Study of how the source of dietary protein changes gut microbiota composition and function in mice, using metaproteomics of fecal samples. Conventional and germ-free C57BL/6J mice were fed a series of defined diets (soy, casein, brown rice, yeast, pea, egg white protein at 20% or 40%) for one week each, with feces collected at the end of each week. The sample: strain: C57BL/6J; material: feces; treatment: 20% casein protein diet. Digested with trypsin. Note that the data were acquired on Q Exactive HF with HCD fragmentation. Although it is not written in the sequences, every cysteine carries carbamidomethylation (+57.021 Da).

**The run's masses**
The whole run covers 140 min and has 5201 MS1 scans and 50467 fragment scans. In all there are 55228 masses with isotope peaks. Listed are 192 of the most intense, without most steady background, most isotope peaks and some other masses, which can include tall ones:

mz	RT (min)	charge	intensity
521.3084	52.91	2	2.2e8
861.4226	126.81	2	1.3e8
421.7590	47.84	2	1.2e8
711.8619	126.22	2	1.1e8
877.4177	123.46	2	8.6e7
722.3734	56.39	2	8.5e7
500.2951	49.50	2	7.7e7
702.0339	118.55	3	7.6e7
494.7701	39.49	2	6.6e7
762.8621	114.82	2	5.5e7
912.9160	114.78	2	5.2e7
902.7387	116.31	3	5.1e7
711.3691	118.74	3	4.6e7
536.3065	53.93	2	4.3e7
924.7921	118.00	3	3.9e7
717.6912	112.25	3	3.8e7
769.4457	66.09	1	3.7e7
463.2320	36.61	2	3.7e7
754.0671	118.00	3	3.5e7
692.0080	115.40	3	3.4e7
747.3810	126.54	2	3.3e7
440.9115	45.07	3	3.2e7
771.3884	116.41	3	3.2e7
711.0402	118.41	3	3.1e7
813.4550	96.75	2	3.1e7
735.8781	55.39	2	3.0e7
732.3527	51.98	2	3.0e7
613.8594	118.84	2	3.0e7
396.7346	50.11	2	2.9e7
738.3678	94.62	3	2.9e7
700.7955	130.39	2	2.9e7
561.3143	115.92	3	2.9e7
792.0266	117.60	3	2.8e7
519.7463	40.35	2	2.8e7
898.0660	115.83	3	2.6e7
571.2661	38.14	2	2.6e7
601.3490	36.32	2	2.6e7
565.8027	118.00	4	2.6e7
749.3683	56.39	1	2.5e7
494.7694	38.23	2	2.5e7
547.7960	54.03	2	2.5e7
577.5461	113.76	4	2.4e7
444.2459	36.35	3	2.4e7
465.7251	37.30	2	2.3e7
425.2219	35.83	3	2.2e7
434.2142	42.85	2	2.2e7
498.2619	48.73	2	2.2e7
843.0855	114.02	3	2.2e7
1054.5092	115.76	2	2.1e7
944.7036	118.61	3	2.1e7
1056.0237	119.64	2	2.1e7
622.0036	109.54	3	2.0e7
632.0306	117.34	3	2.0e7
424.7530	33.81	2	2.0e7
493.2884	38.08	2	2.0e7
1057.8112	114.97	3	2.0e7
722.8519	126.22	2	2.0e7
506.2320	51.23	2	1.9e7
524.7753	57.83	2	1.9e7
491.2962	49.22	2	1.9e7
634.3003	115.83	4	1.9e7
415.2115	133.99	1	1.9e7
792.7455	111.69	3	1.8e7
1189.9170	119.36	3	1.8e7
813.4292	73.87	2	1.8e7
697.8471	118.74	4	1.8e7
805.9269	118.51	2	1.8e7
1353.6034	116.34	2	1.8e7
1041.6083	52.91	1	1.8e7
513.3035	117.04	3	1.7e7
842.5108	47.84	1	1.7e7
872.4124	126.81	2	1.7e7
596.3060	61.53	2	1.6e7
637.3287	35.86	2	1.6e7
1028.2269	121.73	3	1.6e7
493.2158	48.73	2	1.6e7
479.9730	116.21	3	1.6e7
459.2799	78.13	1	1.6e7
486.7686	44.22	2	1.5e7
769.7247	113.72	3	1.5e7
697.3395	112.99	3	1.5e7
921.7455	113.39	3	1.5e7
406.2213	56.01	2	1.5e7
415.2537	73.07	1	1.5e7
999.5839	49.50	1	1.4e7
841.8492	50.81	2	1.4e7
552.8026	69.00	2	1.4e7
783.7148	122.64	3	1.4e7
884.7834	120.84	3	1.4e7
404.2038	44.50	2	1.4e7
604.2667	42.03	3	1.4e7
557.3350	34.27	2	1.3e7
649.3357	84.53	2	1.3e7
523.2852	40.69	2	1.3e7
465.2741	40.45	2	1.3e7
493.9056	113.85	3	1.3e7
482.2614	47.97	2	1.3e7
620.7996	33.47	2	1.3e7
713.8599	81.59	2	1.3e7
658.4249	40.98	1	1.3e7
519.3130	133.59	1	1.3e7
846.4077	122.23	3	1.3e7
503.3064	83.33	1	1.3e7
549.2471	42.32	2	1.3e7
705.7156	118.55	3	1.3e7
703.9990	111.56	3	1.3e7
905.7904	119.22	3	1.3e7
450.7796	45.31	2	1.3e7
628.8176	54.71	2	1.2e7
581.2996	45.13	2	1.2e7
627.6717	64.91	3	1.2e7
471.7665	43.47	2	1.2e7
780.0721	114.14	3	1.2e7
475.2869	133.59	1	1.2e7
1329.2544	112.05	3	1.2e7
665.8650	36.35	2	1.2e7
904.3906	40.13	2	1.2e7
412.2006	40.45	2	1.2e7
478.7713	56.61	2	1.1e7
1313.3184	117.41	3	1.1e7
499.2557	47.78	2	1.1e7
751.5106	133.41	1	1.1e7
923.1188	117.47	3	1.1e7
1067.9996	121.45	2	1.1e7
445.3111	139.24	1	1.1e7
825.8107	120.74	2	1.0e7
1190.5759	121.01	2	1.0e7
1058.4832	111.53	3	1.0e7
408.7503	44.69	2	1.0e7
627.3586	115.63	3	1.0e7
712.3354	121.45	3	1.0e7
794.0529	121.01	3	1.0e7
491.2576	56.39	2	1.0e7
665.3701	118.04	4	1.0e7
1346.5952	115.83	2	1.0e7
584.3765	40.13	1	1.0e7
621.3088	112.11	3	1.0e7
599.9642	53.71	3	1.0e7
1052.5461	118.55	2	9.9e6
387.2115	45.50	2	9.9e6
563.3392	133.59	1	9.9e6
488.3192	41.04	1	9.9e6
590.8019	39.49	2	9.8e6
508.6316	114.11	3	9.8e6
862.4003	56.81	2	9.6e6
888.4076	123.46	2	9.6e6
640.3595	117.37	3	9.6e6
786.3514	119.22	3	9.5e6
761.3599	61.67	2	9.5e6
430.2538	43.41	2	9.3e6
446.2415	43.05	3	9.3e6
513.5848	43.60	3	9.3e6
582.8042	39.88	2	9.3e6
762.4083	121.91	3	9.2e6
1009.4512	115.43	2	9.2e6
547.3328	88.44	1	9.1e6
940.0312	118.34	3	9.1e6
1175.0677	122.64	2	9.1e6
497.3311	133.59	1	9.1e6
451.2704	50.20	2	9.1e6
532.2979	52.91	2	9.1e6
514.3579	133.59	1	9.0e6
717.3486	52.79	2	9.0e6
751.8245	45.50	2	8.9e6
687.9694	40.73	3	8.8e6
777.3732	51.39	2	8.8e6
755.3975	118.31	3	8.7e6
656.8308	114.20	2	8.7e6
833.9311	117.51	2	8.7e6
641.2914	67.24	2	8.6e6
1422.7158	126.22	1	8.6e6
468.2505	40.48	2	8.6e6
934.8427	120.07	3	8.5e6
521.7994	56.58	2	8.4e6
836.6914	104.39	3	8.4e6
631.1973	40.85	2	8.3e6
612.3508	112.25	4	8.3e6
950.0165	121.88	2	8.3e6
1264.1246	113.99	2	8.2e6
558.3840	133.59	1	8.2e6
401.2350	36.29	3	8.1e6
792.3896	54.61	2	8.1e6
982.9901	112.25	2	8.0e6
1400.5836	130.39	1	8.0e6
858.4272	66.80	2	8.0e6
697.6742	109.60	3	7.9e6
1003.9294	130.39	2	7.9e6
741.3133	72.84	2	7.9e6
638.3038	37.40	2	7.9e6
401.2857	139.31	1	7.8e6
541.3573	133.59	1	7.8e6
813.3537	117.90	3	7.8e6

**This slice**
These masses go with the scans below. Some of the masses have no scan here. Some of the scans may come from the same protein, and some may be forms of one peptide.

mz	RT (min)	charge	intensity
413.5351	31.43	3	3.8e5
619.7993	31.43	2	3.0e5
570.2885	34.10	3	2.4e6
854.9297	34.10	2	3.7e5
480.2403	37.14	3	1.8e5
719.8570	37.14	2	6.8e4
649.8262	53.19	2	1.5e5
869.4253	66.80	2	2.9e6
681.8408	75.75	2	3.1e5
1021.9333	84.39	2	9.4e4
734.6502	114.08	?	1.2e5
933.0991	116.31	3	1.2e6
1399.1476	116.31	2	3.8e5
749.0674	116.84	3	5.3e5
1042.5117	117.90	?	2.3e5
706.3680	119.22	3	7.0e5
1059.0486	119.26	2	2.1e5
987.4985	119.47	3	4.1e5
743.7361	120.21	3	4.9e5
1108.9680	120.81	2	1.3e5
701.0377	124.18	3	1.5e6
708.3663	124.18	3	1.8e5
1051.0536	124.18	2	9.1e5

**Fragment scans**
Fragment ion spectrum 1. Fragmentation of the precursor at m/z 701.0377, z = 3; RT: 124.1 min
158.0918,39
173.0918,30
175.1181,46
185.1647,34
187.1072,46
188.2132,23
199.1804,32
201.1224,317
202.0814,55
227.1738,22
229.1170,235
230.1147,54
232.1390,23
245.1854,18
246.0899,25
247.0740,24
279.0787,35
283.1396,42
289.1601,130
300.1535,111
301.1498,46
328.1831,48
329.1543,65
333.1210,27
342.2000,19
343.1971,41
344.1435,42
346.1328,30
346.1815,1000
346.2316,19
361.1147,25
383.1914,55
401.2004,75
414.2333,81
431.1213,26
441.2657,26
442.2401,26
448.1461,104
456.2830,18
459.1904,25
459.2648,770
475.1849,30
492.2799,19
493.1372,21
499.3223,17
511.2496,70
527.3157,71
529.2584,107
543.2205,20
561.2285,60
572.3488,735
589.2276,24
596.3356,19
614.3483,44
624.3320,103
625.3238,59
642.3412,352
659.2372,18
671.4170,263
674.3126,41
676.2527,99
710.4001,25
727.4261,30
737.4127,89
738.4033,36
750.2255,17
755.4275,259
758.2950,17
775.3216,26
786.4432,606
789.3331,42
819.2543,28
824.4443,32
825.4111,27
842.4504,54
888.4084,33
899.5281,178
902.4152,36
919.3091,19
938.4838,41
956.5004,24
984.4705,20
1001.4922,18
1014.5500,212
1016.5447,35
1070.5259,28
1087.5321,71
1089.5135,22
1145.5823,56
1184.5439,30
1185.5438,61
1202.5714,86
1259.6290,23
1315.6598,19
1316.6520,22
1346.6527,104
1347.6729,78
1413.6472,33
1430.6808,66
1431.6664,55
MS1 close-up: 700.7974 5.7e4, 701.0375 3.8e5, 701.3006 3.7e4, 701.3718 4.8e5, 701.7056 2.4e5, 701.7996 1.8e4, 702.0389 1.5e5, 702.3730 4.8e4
Putative IDs:
1. DIATQLISNMDIDVILGGGR - 99%
Matched peaks: y4 at 346.1815, y5 at 459.2648, y6 at 572.3488, y8 at 786.4432, b6 at 642.3412, a2 at 201.1224, y7 at 671.4170, b7 at 755.4275, b2 at 229.1170, y10 at 1014.5500, y9 at 899.5281, y3 at 289.1601, b3 at 300.1535, b5 at 529.2584, internal SNMD at 448.1461, b6-H2O at 624.3320, b7-H2O at 737.4127, b11 at 1202.5714, internal IATQ at 414.2333, b4 at 401.2004, b10 at 1087.5321, b5-H2O at 511.2496, b13 at 1430.6808, y4-NH3 at 329.1543, b11-NH3 at 1185.5438, y11 at 1145.5823, internal SN at 202.0814, b4-H2O at 383.1914, b8 at 842.4504, internal IDV at 328.1831, y1 at 175.1181, internal ATQ at 301.1498, a6 at 614.3483, internal ATQ-H2O at 283.1396, internal DID at 344.1435, b9-H2O at 938.4838, internal TQL at 343.1971, y1-NH3 at 158.0918, b7-NH3 at 738.4033, b13-NH3 at 1413.6472, b8-H2O at 824.4443, internal LI-CO at 199.1804, internal AT at 173.0918, b11-H2O at 1184.5439, internal MDID at 475.1849, a7 at 727.4261, internal SNM at 333.1210, y9-H2O++ at 441.2657, y5-NH3 at 442.2401, internal NM at 246.0899, internal NMD at 361.1147, internal MD at 247.0740, b9 at 956.5004, y12 at 1259.6290, y2 at 232.1390, b12 isotope at 1316.6520, internal LI at 227.1738, b12 at 1315.6598

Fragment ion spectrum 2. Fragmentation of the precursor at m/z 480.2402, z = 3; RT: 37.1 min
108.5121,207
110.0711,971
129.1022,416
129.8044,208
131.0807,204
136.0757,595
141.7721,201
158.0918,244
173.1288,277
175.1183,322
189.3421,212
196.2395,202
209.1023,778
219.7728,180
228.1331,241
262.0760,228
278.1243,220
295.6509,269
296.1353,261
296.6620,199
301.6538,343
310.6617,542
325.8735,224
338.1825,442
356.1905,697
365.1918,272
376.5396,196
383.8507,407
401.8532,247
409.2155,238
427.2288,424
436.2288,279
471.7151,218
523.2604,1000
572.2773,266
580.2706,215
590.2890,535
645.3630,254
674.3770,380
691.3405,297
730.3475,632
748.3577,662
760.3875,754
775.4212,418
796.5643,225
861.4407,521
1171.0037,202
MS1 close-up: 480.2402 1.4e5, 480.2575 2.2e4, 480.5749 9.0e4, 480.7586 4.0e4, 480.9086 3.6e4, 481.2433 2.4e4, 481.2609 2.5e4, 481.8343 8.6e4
Putative IDs:
1. VQHASPAGTYAHTV - 99%
Matched peaks: b5 at 523.2604, Imm-H at 110.0711, internal HA at 209.1023, y3 at 356.1905, y7 at 748.3577, y7-H2O at 730.3475, Imm-Y at 136.0757, b6++ at 310.6617, y5 at 590.2890, y3-H2O at 338.1825, y4 at 427.2288, b6-H2O++ at 301.6538, b7 at 691.3405, b4 at 436.2288, b3 at 365.1918, y5++ at 295.6509, y5-H2O at 572.2773, internal HAS at 296.1353, b2 at 228.1331, y4-H2O at 409.2155, internal HAS-H2O at 278.1243

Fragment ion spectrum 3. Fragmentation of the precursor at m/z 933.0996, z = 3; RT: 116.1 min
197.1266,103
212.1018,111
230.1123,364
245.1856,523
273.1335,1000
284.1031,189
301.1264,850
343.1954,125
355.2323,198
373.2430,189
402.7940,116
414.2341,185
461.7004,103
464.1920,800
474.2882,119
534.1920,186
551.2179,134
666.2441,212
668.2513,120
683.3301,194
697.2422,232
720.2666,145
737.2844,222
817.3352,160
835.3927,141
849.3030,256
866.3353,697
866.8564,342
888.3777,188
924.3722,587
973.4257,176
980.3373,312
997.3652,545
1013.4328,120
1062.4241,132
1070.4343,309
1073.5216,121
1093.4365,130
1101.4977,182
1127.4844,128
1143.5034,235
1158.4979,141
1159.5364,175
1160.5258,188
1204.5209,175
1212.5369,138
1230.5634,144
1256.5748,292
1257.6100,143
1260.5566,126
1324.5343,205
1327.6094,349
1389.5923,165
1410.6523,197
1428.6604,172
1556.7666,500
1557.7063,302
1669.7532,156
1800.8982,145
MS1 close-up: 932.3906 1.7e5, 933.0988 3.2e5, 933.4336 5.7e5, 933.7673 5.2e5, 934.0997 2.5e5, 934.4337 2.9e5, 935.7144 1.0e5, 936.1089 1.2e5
Putative IDs:
1. NWYSDAEMPASALQDGCKDIATQLI - 90%
Matched peaks: a2 at 273.1335, b2 at 301.1264, b3 at 464.1920, b7 at 866.3353, b8 at 997.3652, y2 at 245.1856, internal TQ at 230.1123, b8-NH3 at 980.3373, b19++ at 1070.4343, b7-NH3 at 849.3030, b6 at 737.2844, b5 at 666.2441, y3-H2O at 355.2323, y3 at 373.2430, b2-NH3 at 284.1031, b4-NH3 at 534.1920, internal IATQ at 414.2341, b22-NH3++ at 1204.5209, y17 at 1800.8982, b6-NH3 at 720.2666, b4 at 551.2179, internal TQL at 343.1954, y4 at 474.2882, internal TQ-H2O at 212.1018

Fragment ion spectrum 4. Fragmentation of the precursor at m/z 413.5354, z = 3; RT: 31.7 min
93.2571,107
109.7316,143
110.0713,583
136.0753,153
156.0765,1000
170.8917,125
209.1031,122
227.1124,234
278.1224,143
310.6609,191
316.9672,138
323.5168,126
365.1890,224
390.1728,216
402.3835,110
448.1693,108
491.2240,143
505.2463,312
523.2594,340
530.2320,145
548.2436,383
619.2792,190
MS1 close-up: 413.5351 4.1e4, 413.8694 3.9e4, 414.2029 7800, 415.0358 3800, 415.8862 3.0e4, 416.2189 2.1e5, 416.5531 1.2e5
Compared with scan 2, this peptide measures about 200.11 Da lighter. Recurring here: scan 2's b3, b5 and b6++. Shifted by that mass: scan 2's y3 to 156.0765 (y1 here), y4 to 227.1124 (y2 here), y5 to 390.1728 (y3 here), y7 to 548.2436 (y5 here).
Putative IDs:
1. VQHASPAGTYAH - 99%
Matched peaks: y1 at 156.0765, Imm-H at 110.0713, y5 at 548.2436, b5 at 523.2594, b5-H2O at 505.2463, y2 at 227.1124, b3 at 365.1890, y3 at 390.1728, b6++ at 310.6609, y6 at 619.2792, Imm-Y at 136.0753, y5-H2O at 530.2320, y4 at 491.2240, y2-H2O at 209.1031

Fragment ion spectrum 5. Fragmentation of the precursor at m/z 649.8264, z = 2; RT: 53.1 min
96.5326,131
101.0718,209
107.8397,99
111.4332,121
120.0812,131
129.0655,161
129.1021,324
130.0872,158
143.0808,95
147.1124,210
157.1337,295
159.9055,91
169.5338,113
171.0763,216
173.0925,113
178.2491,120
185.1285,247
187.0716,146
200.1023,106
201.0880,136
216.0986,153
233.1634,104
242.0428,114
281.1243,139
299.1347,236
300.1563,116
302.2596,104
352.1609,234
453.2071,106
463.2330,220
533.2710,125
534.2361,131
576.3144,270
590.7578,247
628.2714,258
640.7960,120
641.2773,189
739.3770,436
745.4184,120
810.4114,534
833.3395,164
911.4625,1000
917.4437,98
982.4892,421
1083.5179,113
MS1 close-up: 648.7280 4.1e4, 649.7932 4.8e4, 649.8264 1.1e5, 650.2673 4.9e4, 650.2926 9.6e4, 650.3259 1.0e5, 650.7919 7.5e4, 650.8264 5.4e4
Putative IDs:
1. SAGTATAYLCGVK - 99%
Matched peaks: y8 at 911.4625, y7 at 810.4114, y6 at 739.3770, y9 at 982.4892, y1-H2O at 129.1021, y5 at 576.3144, b4-H2O at 299.1347, y4 at 463.2330, y1 at 147.1124, internal AG-CO at 101.0718, internal AG at 129.0655, y1-NH3 at 130.0872, b3 at 216.0986, y10-H2O++ at 533.2710, internal TA at 173.0925

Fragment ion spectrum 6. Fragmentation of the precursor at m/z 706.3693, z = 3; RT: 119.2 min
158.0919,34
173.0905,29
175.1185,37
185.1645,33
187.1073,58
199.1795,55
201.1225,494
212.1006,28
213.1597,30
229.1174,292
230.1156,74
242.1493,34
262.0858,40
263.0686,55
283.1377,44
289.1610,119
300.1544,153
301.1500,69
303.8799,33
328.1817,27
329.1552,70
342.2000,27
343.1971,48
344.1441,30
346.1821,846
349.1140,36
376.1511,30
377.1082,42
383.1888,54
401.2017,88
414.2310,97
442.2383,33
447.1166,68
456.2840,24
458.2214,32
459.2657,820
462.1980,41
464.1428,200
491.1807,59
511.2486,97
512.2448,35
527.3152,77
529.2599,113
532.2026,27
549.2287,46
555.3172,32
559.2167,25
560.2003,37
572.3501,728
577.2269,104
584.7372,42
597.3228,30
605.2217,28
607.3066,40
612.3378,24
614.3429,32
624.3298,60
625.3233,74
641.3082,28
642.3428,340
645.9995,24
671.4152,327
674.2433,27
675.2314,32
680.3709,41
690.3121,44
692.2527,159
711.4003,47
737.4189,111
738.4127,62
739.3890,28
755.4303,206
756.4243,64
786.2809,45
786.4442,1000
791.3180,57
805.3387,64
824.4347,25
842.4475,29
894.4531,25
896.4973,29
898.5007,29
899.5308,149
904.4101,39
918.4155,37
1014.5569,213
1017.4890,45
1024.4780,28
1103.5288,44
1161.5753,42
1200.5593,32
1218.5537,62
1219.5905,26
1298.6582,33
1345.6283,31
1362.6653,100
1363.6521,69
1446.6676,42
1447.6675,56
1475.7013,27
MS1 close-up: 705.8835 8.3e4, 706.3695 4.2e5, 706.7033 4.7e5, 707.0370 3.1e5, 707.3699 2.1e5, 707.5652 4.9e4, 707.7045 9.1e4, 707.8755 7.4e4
Compared with scan 1, this peptide measures about 15.99 Da heavier. Recurring here: scan 1's y3, y4, y5, y6, y7, y8, y9 and y10. Moved by the same mass: that scan's b10 to 1103.5288, b11 to 1218.5537, b13 to 1446.6676.
Putative IDs:
1. DIATQLISNM(ox)DIDVILGGGR - 99%
Matched peaks: y8 at 786.4442, y4 at 346.1821, y5 at 459.2657, y6 at 572.3501, a2 at 201.1225, b6 at 642.3428, y7 at 671.4152, b2 at 229.1174, y10 at 1014.5569, b7 at 755.4303, internal SNM(ox)D at 464.1428, b3 at 300.1544, y9 at 899.5308, y3 at 289.1610, b5 at 529.2599, b7-H2O at 737.4189, y13 at 1362.6653, internal IATQ at 414.2310, b5-H2O at 511.2486, b4 at 401.2017, b6-NH3 at 625.3233, y4-NH3 at 329.1552, internal ATQ at 301.1500, b11 at 1218.5537, b6-H2O at 624.3298, internal M(ox)DID at 491.1807, b13 isotope at 1447.6675, internal M(ox)D at 263.0686, b4-H2O at 383.1888, internal TQL at 343.1971, b10 at 1103.5288, internal ATQ-H2O at 283.1377, b13 at 1446.6676, internal NM(ox)D at 377.1082, internal ISNM(ox) at 462.1980, internal NM(ox) at 262.0858, y1 at 175.1185, internal SNM(ox) at 349.1140, internal QL at 242.1493, y1-NH3 at 158.0919, y13-CH4SO at 1298.6582, internal VI-CO at 185.1645, y5-NH3 at 442.2383, y6-NH3 at 555.3172, b11-H2O at 1200.5593, y13-NH3 at 1345.6283, internal DID at 344.1441, internal M(ox)DI at 376.1511, internal VI at 213.1597, internal AT at 173.0905

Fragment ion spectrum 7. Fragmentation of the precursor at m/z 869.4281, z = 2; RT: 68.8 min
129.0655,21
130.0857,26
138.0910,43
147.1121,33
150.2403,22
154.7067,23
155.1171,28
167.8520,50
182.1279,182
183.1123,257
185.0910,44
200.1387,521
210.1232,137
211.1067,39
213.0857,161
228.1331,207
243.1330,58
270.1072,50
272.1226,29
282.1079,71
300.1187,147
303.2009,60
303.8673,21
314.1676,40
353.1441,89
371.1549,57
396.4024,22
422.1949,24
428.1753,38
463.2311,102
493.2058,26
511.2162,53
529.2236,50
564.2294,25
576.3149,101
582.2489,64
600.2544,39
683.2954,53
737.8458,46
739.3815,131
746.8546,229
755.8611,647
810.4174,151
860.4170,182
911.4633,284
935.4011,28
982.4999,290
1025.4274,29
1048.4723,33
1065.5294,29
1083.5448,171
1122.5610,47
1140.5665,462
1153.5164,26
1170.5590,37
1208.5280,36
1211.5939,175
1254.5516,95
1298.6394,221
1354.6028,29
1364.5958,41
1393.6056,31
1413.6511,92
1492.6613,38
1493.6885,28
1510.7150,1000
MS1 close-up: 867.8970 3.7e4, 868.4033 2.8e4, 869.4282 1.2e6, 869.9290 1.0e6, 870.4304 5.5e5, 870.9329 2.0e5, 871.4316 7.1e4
Compared with scan 5, this peptide measures about 439.20 Da heavier. Recurring here: that scan's y1, y4, y5, y6, y7, y8 and y9.
Putative IDs:
1. QVPDSAGTATAYLCGVK - 99%
Matched peaks: y15 at 1510.7150, y15++ at 755.8611, a2 at 200.1387, y11 at 1140.5665, y9 at 982.4999, y8 at 911.4633, y15-H2O++ at 746.8546, y13 at 1298.6394, b2 at 228.1331, p-H2O++ at 860.4170, y12 at 1211.5939, y10 at 1083.5448, internal PD at 213.0857, y7 at 810.4174, internal PDS at 300.1187, b2-H2O at 210.1232, y6 at 739.3815, y4 at 463.2311, y5 at 576.3149, y14 at 1413.6511, internal PDS-H2O at 282.1079, y3 at 303.2009, internal PDSA at 371.1549, internal PDSAGT at 529.2236, y11-H2O at 1122.5610, internal PD-CO at 185.0910, b2-NH3 at 211.1067, b15 at 1492.6613, internal PDSAG at 428.1753, y1 at 147.1121, y10-H2O at 1065.5294, y15-NH3 at 1493.6885, y1-NH3 at 130.0857, internal AG at 129.0655

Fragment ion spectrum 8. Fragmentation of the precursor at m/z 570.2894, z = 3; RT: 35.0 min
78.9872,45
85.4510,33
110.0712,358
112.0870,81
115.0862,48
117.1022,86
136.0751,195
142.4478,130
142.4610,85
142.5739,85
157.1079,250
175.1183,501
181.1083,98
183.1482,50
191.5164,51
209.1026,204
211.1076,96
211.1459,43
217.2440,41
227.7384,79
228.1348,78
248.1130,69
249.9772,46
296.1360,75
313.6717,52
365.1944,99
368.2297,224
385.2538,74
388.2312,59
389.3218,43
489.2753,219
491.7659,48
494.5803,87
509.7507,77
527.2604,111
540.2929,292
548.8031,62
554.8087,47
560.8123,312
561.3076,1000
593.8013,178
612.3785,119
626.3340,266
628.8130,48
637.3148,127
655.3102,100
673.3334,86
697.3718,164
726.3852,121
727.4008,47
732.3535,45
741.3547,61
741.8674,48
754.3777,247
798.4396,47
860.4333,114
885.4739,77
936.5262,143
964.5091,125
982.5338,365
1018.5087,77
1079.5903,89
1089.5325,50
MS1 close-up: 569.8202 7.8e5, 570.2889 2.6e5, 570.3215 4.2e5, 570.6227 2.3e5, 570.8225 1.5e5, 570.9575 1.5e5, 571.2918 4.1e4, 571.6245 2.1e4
Against scan 2, this peptide measures about 270.15 Da heavier. Recurring here: that scan's b2 and b3. Moved by the same mass: scan 2's y3 to 626.3340 (y5 here), y4 to 697.3718 (y6 here), y5 to 860.4333 (y7 here), y7 to 1018.5087 (y9 here).
Putative IDs:
1. VQHASPAGTYAHTVNR - 99%
Matched peaks: y1 at 175.1183, Imm-H at 110.0712, y5 at 626.3340, y1-H2O at 157.1079, y4 at 489.2753, Imm-Y at 136.0751, y11++ at 593.8013, y6 at 697.3718, y12++ at 637.3148, y7 at 860.4333, b3 at 365.1944, b2-NH3 at 211.1076, y14+++ at 494.5803, b7-H2O at 673.3334, Imm-R-NH3 at 112.0870, b2 at 228.1348, y9 at 1018.5087, y9++ at 509.7507, internal HAS at 296.1360, y14++ at 741.3547, y3 at 388.2312, y5++ at 313.6717, y10 at 1089.5325, y12-NH3++ at 628.8130, y14-H2O++ at 732.3535

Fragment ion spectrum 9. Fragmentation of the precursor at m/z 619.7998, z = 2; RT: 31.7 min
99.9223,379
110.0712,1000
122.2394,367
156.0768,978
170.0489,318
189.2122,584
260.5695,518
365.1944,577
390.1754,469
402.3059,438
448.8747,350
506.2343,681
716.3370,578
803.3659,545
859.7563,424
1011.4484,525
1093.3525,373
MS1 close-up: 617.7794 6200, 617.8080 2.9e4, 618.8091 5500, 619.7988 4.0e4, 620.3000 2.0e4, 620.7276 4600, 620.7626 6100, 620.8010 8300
Same neutral mass as scan 4, in a different charge state and at about the same time. Recurring here: scan 4's b3, y1 and y3.
Putative IDs:
1. VQHASPAGTYAH - 99%
Matched peaks: Imm-H at 110.0712, y1 at 156.0768, y10++ at 506.2343, y7 at 716.3370, b3 at 365.1944, y8 at 803.3659, y10 at 1011.4484, y3 at 390.1754

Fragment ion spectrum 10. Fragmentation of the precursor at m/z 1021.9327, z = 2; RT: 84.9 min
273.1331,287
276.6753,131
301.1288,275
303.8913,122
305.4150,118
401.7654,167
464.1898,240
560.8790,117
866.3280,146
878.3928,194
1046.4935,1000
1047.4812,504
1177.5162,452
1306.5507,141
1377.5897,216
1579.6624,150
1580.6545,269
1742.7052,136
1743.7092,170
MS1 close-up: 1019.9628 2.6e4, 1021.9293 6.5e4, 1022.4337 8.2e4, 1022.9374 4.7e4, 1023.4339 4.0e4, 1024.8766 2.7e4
Relative to scan 3, the neutral mass is about 754.43 Da lighter. Recurring here: scan 3's b2, b3 and b7. Moved by the same mass: that scan's y17 to 1046.4935 (y10 here).
Putative IDs:
1. NWYSDAEMPASALQDGCK - 90%
Matched peaks: y10 at 1046.4935, y11 at 1177.5162, a2 at 273.1331, b2 at 301.1288, y15 isotope at 1580.6545, b3 at 464.1898, y13 at 1377.5897, y8 at 878.3928, y16 isotope at 1743.7092, y15 at 1579.6624, b7 at 866.3280, y12 at 1306.5507, y16 at 1742.7052

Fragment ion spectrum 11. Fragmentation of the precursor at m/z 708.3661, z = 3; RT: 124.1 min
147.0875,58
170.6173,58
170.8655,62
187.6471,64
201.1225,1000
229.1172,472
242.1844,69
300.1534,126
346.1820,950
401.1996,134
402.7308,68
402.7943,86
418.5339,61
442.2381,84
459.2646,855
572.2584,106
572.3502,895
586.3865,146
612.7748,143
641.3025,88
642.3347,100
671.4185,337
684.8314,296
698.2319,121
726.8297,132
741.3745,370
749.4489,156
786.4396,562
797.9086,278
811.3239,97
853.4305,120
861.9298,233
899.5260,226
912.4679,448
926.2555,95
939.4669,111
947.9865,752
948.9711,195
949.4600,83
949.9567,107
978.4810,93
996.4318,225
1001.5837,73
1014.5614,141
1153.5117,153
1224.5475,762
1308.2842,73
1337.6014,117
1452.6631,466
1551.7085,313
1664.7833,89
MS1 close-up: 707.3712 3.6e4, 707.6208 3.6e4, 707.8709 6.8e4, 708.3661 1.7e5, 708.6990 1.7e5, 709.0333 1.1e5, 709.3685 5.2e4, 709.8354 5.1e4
Putative IDs: none found

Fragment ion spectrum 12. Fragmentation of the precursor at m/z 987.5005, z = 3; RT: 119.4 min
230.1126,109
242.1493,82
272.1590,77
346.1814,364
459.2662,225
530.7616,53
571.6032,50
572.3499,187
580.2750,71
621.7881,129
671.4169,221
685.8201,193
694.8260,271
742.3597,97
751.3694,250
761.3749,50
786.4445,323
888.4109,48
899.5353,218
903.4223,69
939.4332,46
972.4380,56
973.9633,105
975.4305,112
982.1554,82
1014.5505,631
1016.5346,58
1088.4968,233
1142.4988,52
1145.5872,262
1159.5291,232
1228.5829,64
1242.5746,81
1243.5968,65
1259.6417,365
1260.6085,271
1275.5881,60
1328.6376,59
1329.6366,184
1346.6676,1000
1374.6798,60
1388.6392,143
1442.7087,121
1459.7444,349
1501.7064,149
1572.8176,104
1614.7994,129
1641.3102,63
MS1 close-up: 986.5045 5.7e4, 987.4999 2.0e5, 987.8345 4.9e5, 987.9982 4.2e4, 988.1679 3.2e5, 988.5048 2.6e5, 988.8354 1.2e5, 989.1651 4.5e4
Compared with scan 1, the neutral mass is about 859.39 Da heavier. The peaks in common include scan 1's y5, y6, y7, y8, y9, y10, y11 and y12. Moved by the same mass: scan 1's b2 to 1088.4968 (b10 here), b3 to 1159.5291 (b11 here), b4 to 1260.6085 (b12 here), b5 to 1388.6392 (b13 here), b6 to 1501.7064 (b14 here).
Putative IDs:
1. SALQDGCKDIATQLISNMDIDVILGGGR - 99%
Matched peaks: y13 at 1346.6676, y10 at 1014.5505, y12 at 1259.6417, y4 at 346.1814, y14 at 1459.7444, y8 at 786.4445, b13++ at 694.8260, b12 at 1260.6085, y11 at 1145.5872, b14++ at 751.3694, b10 at 1088.4968, b11 at 1159.5291, y5 at 459.2662, y7 at 671.4169, y9 at 899.5353, b13-H2O++ at 685.8201, y6 at 572.3499, y13-NH3 at 1329.6366, b14 at 1501.7064, b13 at 1388.6392, b15 at 1614.7994, b12-H2O++ at 621.7881, y14-NH3 at 1442.7087, b9 at 975.4305, internal TQ at 230.1126, b18++ at 973.9633, y15 at 1572.8176, b14-H2O++ at 742.3597, internal LQ at 242.1493, b12-H2O at 1242.5746, b3 at 272.1590, b11++ at 580.2750, y13-H2O at 1328.6376, b11-NH3 at 1142.4988

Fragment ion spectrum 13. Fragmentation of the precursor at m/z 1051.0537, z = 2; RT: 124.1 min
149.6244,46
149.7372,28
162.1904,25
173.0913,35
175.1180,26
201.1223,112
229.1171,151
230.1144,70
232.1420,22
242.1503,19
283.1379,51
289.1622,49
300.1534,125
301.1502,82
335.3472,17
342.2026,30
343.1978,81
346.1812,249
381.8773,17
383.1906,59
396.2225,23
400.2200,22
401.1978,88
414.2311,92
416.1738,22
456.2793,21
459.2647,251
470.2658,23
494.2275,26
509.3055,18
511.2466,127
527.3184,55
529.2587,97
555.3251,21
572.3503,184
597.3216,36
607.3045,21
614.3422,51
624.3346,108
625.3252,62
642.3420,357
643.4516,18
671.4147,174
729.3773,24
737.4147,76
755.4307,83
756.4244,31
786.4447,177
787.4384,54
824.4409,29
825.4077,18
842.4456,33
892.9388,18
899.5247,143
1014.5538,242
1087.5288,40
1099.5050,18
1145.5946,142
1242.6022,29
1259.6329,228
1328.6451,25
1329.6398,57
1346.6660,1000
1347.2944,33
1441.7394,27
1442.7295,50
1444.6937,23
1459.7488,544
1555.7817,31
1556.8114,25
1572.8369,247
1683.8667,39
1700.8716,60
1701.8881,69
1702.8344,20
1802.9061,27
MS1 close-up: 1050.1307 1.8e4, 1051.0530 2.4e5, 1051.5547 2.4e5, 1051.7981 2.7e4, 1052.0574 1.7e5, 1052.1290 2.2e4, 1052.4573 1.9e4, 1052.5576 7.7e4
Same neutral mass as scan 1, at another charge and at about the same time. The peaks in common include that scan's y5, y6, y7, y8, y9, y10, y11 and y12.
Putative IDs:
1. DIATQLISNMDIDVILGGGR - 99%
Matched peaks: y13 at 1346.6660, y14 at 1459.7488, b6 at 642.3420, y5 at 459.2647, y4 at 346.1812, y15 at 1572.8369, y10 at 1014.5538, y12 at 1259.6329, y6 at 572.3503, y8 at 786.4447, y7 at 671.4147, b2 at 229.1171, y9 at 899.5247, y11 at 1145.5946, b5-H2O at 511.2466, b3 at 300.1534, a2 at 201.1223, b6-H2O at 624.3346, b5 at 529.2587, internal IATQ at 414.2311, b4 at 401.1978, b7 at 755.4307, internal ATQ at 301.1502, internal TQL at 343.1978, b7-H2O at 737.4147, internal TQ at 230.1144, y16 isotope at 1701.8881, y16 at 1700.8716, b4-H2O at 383.1906, y13-NH3 at 1329.6398, internal ATQ-H2O at 283.1379, y14-NH3 at 1442.7295, y3 at 289.1622, b10 at 1087.5288, y16-NH3 at 1683.8667, internal AT at 173.0913, y12-NH3 at 1242.6022, b8-H2O at 824.4409, y14-H2O at 1441.7394, y1 at 175.1180, y13-H2O at 1328.6451, y2 at 232.1420, y6-NH3 at 555.3251, internal TQLI at 456.2793, internal QL at 242.1503

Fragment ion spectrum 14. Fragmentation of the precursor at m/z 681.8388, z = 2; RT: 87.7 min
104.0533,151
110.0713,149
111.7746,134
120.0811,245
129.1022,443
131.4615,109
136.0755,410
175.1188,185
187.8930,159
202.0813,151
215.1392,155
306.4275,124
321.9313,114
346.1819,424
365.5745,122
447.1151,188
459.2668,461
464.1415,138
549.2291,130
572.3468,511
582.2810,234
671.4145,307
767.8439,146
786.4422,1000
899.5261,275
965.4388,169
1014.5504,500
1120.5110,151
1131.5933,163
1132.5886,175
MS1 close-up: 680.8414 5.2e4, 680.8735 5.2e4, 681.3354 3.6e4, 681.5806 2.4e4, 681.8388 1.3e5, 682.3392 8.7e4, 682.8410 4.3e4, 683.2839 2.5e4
Against scan 6, this peptide measures about 754.42 Da lighter. Recurring here: that scan's y1, y4, y5, y6, y7, y8, y9 and y10. Shifted by that mass: that scan's b11 to 464.1415 (b4 here).
Putative IDs:
1. SNM(ox)DIDVILGGGR - 99%
Matched peaks: y8 at 786.4422, y6 at 572.3468, y10 at 1014.5504, y5 at 459.2668, y4 at 346.1819, y7 at 671.4145, y9 at 899.5261, b4-NH3 at 447.1151, y1 at 175.1188, Imm-M at 104.0533, b2 at 202.0813, b4 at 464.1415

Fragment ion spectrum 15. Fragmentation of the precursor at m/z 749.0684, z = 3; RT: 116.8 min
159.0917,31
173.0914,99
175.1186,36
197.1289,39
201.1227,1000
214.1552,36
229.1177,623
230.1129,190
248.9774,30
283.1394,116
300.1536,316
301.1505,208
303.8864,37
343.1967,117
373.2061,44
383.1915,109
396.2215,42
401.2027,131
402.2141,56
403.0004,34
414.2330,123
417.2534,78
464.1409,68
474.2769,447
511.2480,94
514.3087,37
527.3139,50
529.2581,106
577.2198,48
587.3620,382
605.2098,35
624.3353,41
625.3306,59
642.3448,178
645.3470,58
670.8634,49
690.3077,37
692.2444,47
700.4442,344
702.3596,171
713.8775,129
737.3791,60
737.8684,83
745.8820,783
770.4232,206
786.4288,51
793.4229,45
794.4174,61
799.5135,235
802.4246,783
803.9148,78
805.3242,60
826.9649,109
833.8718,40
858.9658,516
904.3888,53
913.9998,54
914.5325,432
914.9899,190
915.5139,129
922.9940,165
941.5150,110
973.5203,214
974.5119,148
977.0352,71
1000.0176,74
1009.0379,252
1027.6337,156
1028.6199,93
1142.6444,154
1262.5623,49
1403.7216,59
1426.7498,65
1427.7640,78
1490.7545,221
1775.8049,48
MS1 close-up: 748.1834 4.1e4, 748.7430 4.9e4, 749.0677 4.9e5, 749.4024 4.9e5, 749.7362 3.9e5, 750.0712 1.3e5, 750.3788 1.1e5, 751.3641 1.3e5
Against scan 6, this peptide measures about 128.10 Da heavier. Recurring here: that scan's b2, b3, b4, b5 and b6. Shifted by that mass: scan 6's y3 to 417.2534 (y4 here), y4 to 474.2769 (y5 here), y5 to 587.3620 (y6 here), y6 to 700.4442 (y7 here), y7 to 799.5135 (y8 here).
Putative IDs:
1. DIATQLISNM(ox)DIDVILGGGRK - 99%
Matched peaks: a2 at 201.1227, y14++ at 745.8820, y15++ at 802.4246, b2 at 229.1177, y16++ at 858.9658, y5 at 474.2769, y9 at 914.5325, y6 at 587.3620, y7 at 700.4442, b3 at 300.1536, y19++ at 1009.0379, y8 at 799.5135, y14 at 1490.7545, y18++ at 973.5203, internal ATQ at 301.1505, y15-CH4SO++ at 770.4232, internal TQ at 230.1129, b6 at 642.3448, y13++ at 702.3596, y17++ at 922.9940, y10 at 1027.6337, y11 at 1142.6444, b4 at 401.2027, internal IATQ at 414.2330, internal TQL at 343.1967, internal ATQ-H2O at 283.1394, y18-CH4SO++ at 941.5150, y16-CH4SO++ at 826.9649, b4-H2O at 383.1915, b5 at 529.2581, internal AT at 173.0914, b5-H2O at 511.2480, y4 at 417.2534, y19-H2O++ at 1000.0176, y19-CH4SO++ at 977.0352, internal SNM(ox)D at 464.1409, y14-NH3++ at 737.3791, y13 at 1403.7216, y12++ at 645.3470, y17-H2O++ at 913.9998, y15-H2O++ at 793.4229, a4 at 373.2061, b6-H2O at 624.3353, y10++ at 514.3087

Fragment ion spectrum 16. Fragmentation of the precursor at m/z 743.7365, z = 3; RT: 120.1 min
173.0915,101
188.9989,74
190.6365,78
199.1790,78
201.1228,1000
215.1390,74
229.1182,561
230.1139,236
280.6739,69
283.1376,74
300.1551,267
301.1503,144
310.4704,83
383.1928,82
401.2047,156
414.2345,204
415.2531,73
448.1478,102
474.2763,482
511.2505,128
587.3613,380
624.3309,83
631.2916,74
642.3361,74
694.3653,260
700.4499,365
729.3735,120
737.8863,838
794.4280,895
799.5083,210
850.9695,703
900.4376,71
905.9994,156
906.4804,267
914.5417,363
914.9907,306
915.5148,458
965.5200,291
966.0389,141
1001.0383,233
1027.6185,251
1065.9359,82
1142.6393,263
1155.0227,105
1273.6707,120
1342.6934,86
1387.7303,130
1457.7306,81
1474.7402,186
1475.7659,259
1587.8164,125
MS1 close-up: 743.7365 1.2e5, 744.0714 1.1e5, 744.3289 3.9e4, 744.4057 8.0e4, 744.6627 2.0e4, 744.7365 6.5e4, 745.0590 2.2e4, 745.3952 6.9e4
Compared with scan 15, this peptide measures about 16.00 Da lighter. Recurring here: scan 15's b6, y5, y6, y7, y8, y9, y10 and y11. Moved by the same mass, divided by the ion's charge: that scan's y13 to 1387.7303, y13++ to 694.3653, y14 to 1474.7402, y14++ to 737.8863, y15++ to 794.4280.
Putative IDs:
1. DIATQLISNMDIDVILGGGRK - 99%
Matched peaks: a2 at 201.1228, y15++ at 794.4280, y14++ at 737.8863, y16++ at 850.9695, b2 at 229.1182, y5 at 474.2763, y6 at 587.3613, y7 at 700.4499, y9 at 914.5417, y17++ at 914.9907, y18++ at 965.5200, b3 at 300.1551, y17-NH3++ at 906.4804, y11 at 1142.6393, y13++ at 694.3653, y10 at 1027.6185, internal TQ at 230.1139, y19++ at 1001.0383, y8 at 799.5083, internal IATQ at 414.2345, y14 at 1474.7402, y17-H2O++ at 905.9994, b4 at 401.2047, internal ATQ at 301.1503, y13 at 1387.7303, b5-H2O at 511.2505, y12 at 1273.6707, y14-NH3++ at 729.3735, internal SNMD at 448.1478, internal AT at 173.0915, b6-H2O at 624.3309, b4-H2O at 383.1928, y14-NH3 at 1457.7306, b6 at 642.3361, internal ATQ-H2O at 283.1376

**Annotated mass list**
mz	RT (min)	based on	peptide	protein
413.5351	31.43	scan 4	VQHASPAGTYAH	Alpi
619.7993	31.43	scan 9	VQHASPAGTYAH	Alpi
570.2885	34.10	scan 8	VQHASPAGTYAHTVNR	Alpi
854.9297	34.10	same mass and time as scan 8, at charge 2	VQHASPAGTYAHTVNR	Alpi
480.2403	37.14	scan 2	VQHASPAGTYAHTV	Alpi
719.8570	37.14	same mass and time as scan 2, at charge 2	VQHASPAGTYAHTV	Alpi
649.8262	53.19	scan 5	SAGTATAYLCGVK	Alpi (or a close relative)
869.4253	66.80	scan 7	QVPDSAGTATAYLCGVK	Alpi (or a close relative)
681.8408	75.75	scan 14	SNM(ox)DIDVILGGGR	Alpi
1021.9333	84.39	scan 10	NWYSDAEMPASALQDGCK	Alpi
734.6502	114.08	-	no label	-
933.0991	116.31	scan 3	NWYSDAEMPASALQDGCKDIATQLI	Alpi
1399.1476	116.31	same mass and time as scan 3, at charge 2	NWYSDAEMPASALQDGCKDIATQLI	Alpi
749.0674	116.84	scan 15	DIATQLISNM(ox)DIDVILGGGRK	Alpi
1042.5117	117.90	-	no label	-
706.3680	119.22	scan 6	DIATQLISNM(ox)DIDVILGGGR	Alpi
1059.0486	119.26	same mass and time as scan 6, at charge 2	DIATQLISNM(ox)DIDVILGGGR	Alpi
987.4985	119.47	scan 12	SALQDGCKDIATQLISNMDIDVILGGGR	Alpi
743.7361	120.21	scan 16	DIATQLISNMDIDVILGGGRK	Alpi
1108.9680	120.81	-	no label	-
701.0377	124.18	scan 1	DIATQLISNMDIDVILGGGR	Alpi
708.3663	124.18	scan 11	no label	-
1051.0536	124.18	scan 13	DIATQLISNMDIDVILGGGR	Alpi

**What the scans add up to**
- Scans 1, 2, 3, 4, 5, 6, 7, 8, 9, 10, 12, 13, 14, 15 and 16: 11 peptides of Alkaline phosphatase (Alpi, F8VPQ6, Mus musculus). These scans cover residues 108-124 and 171-225 of its 554 residues. 2 of the peptides could also come from a close relative.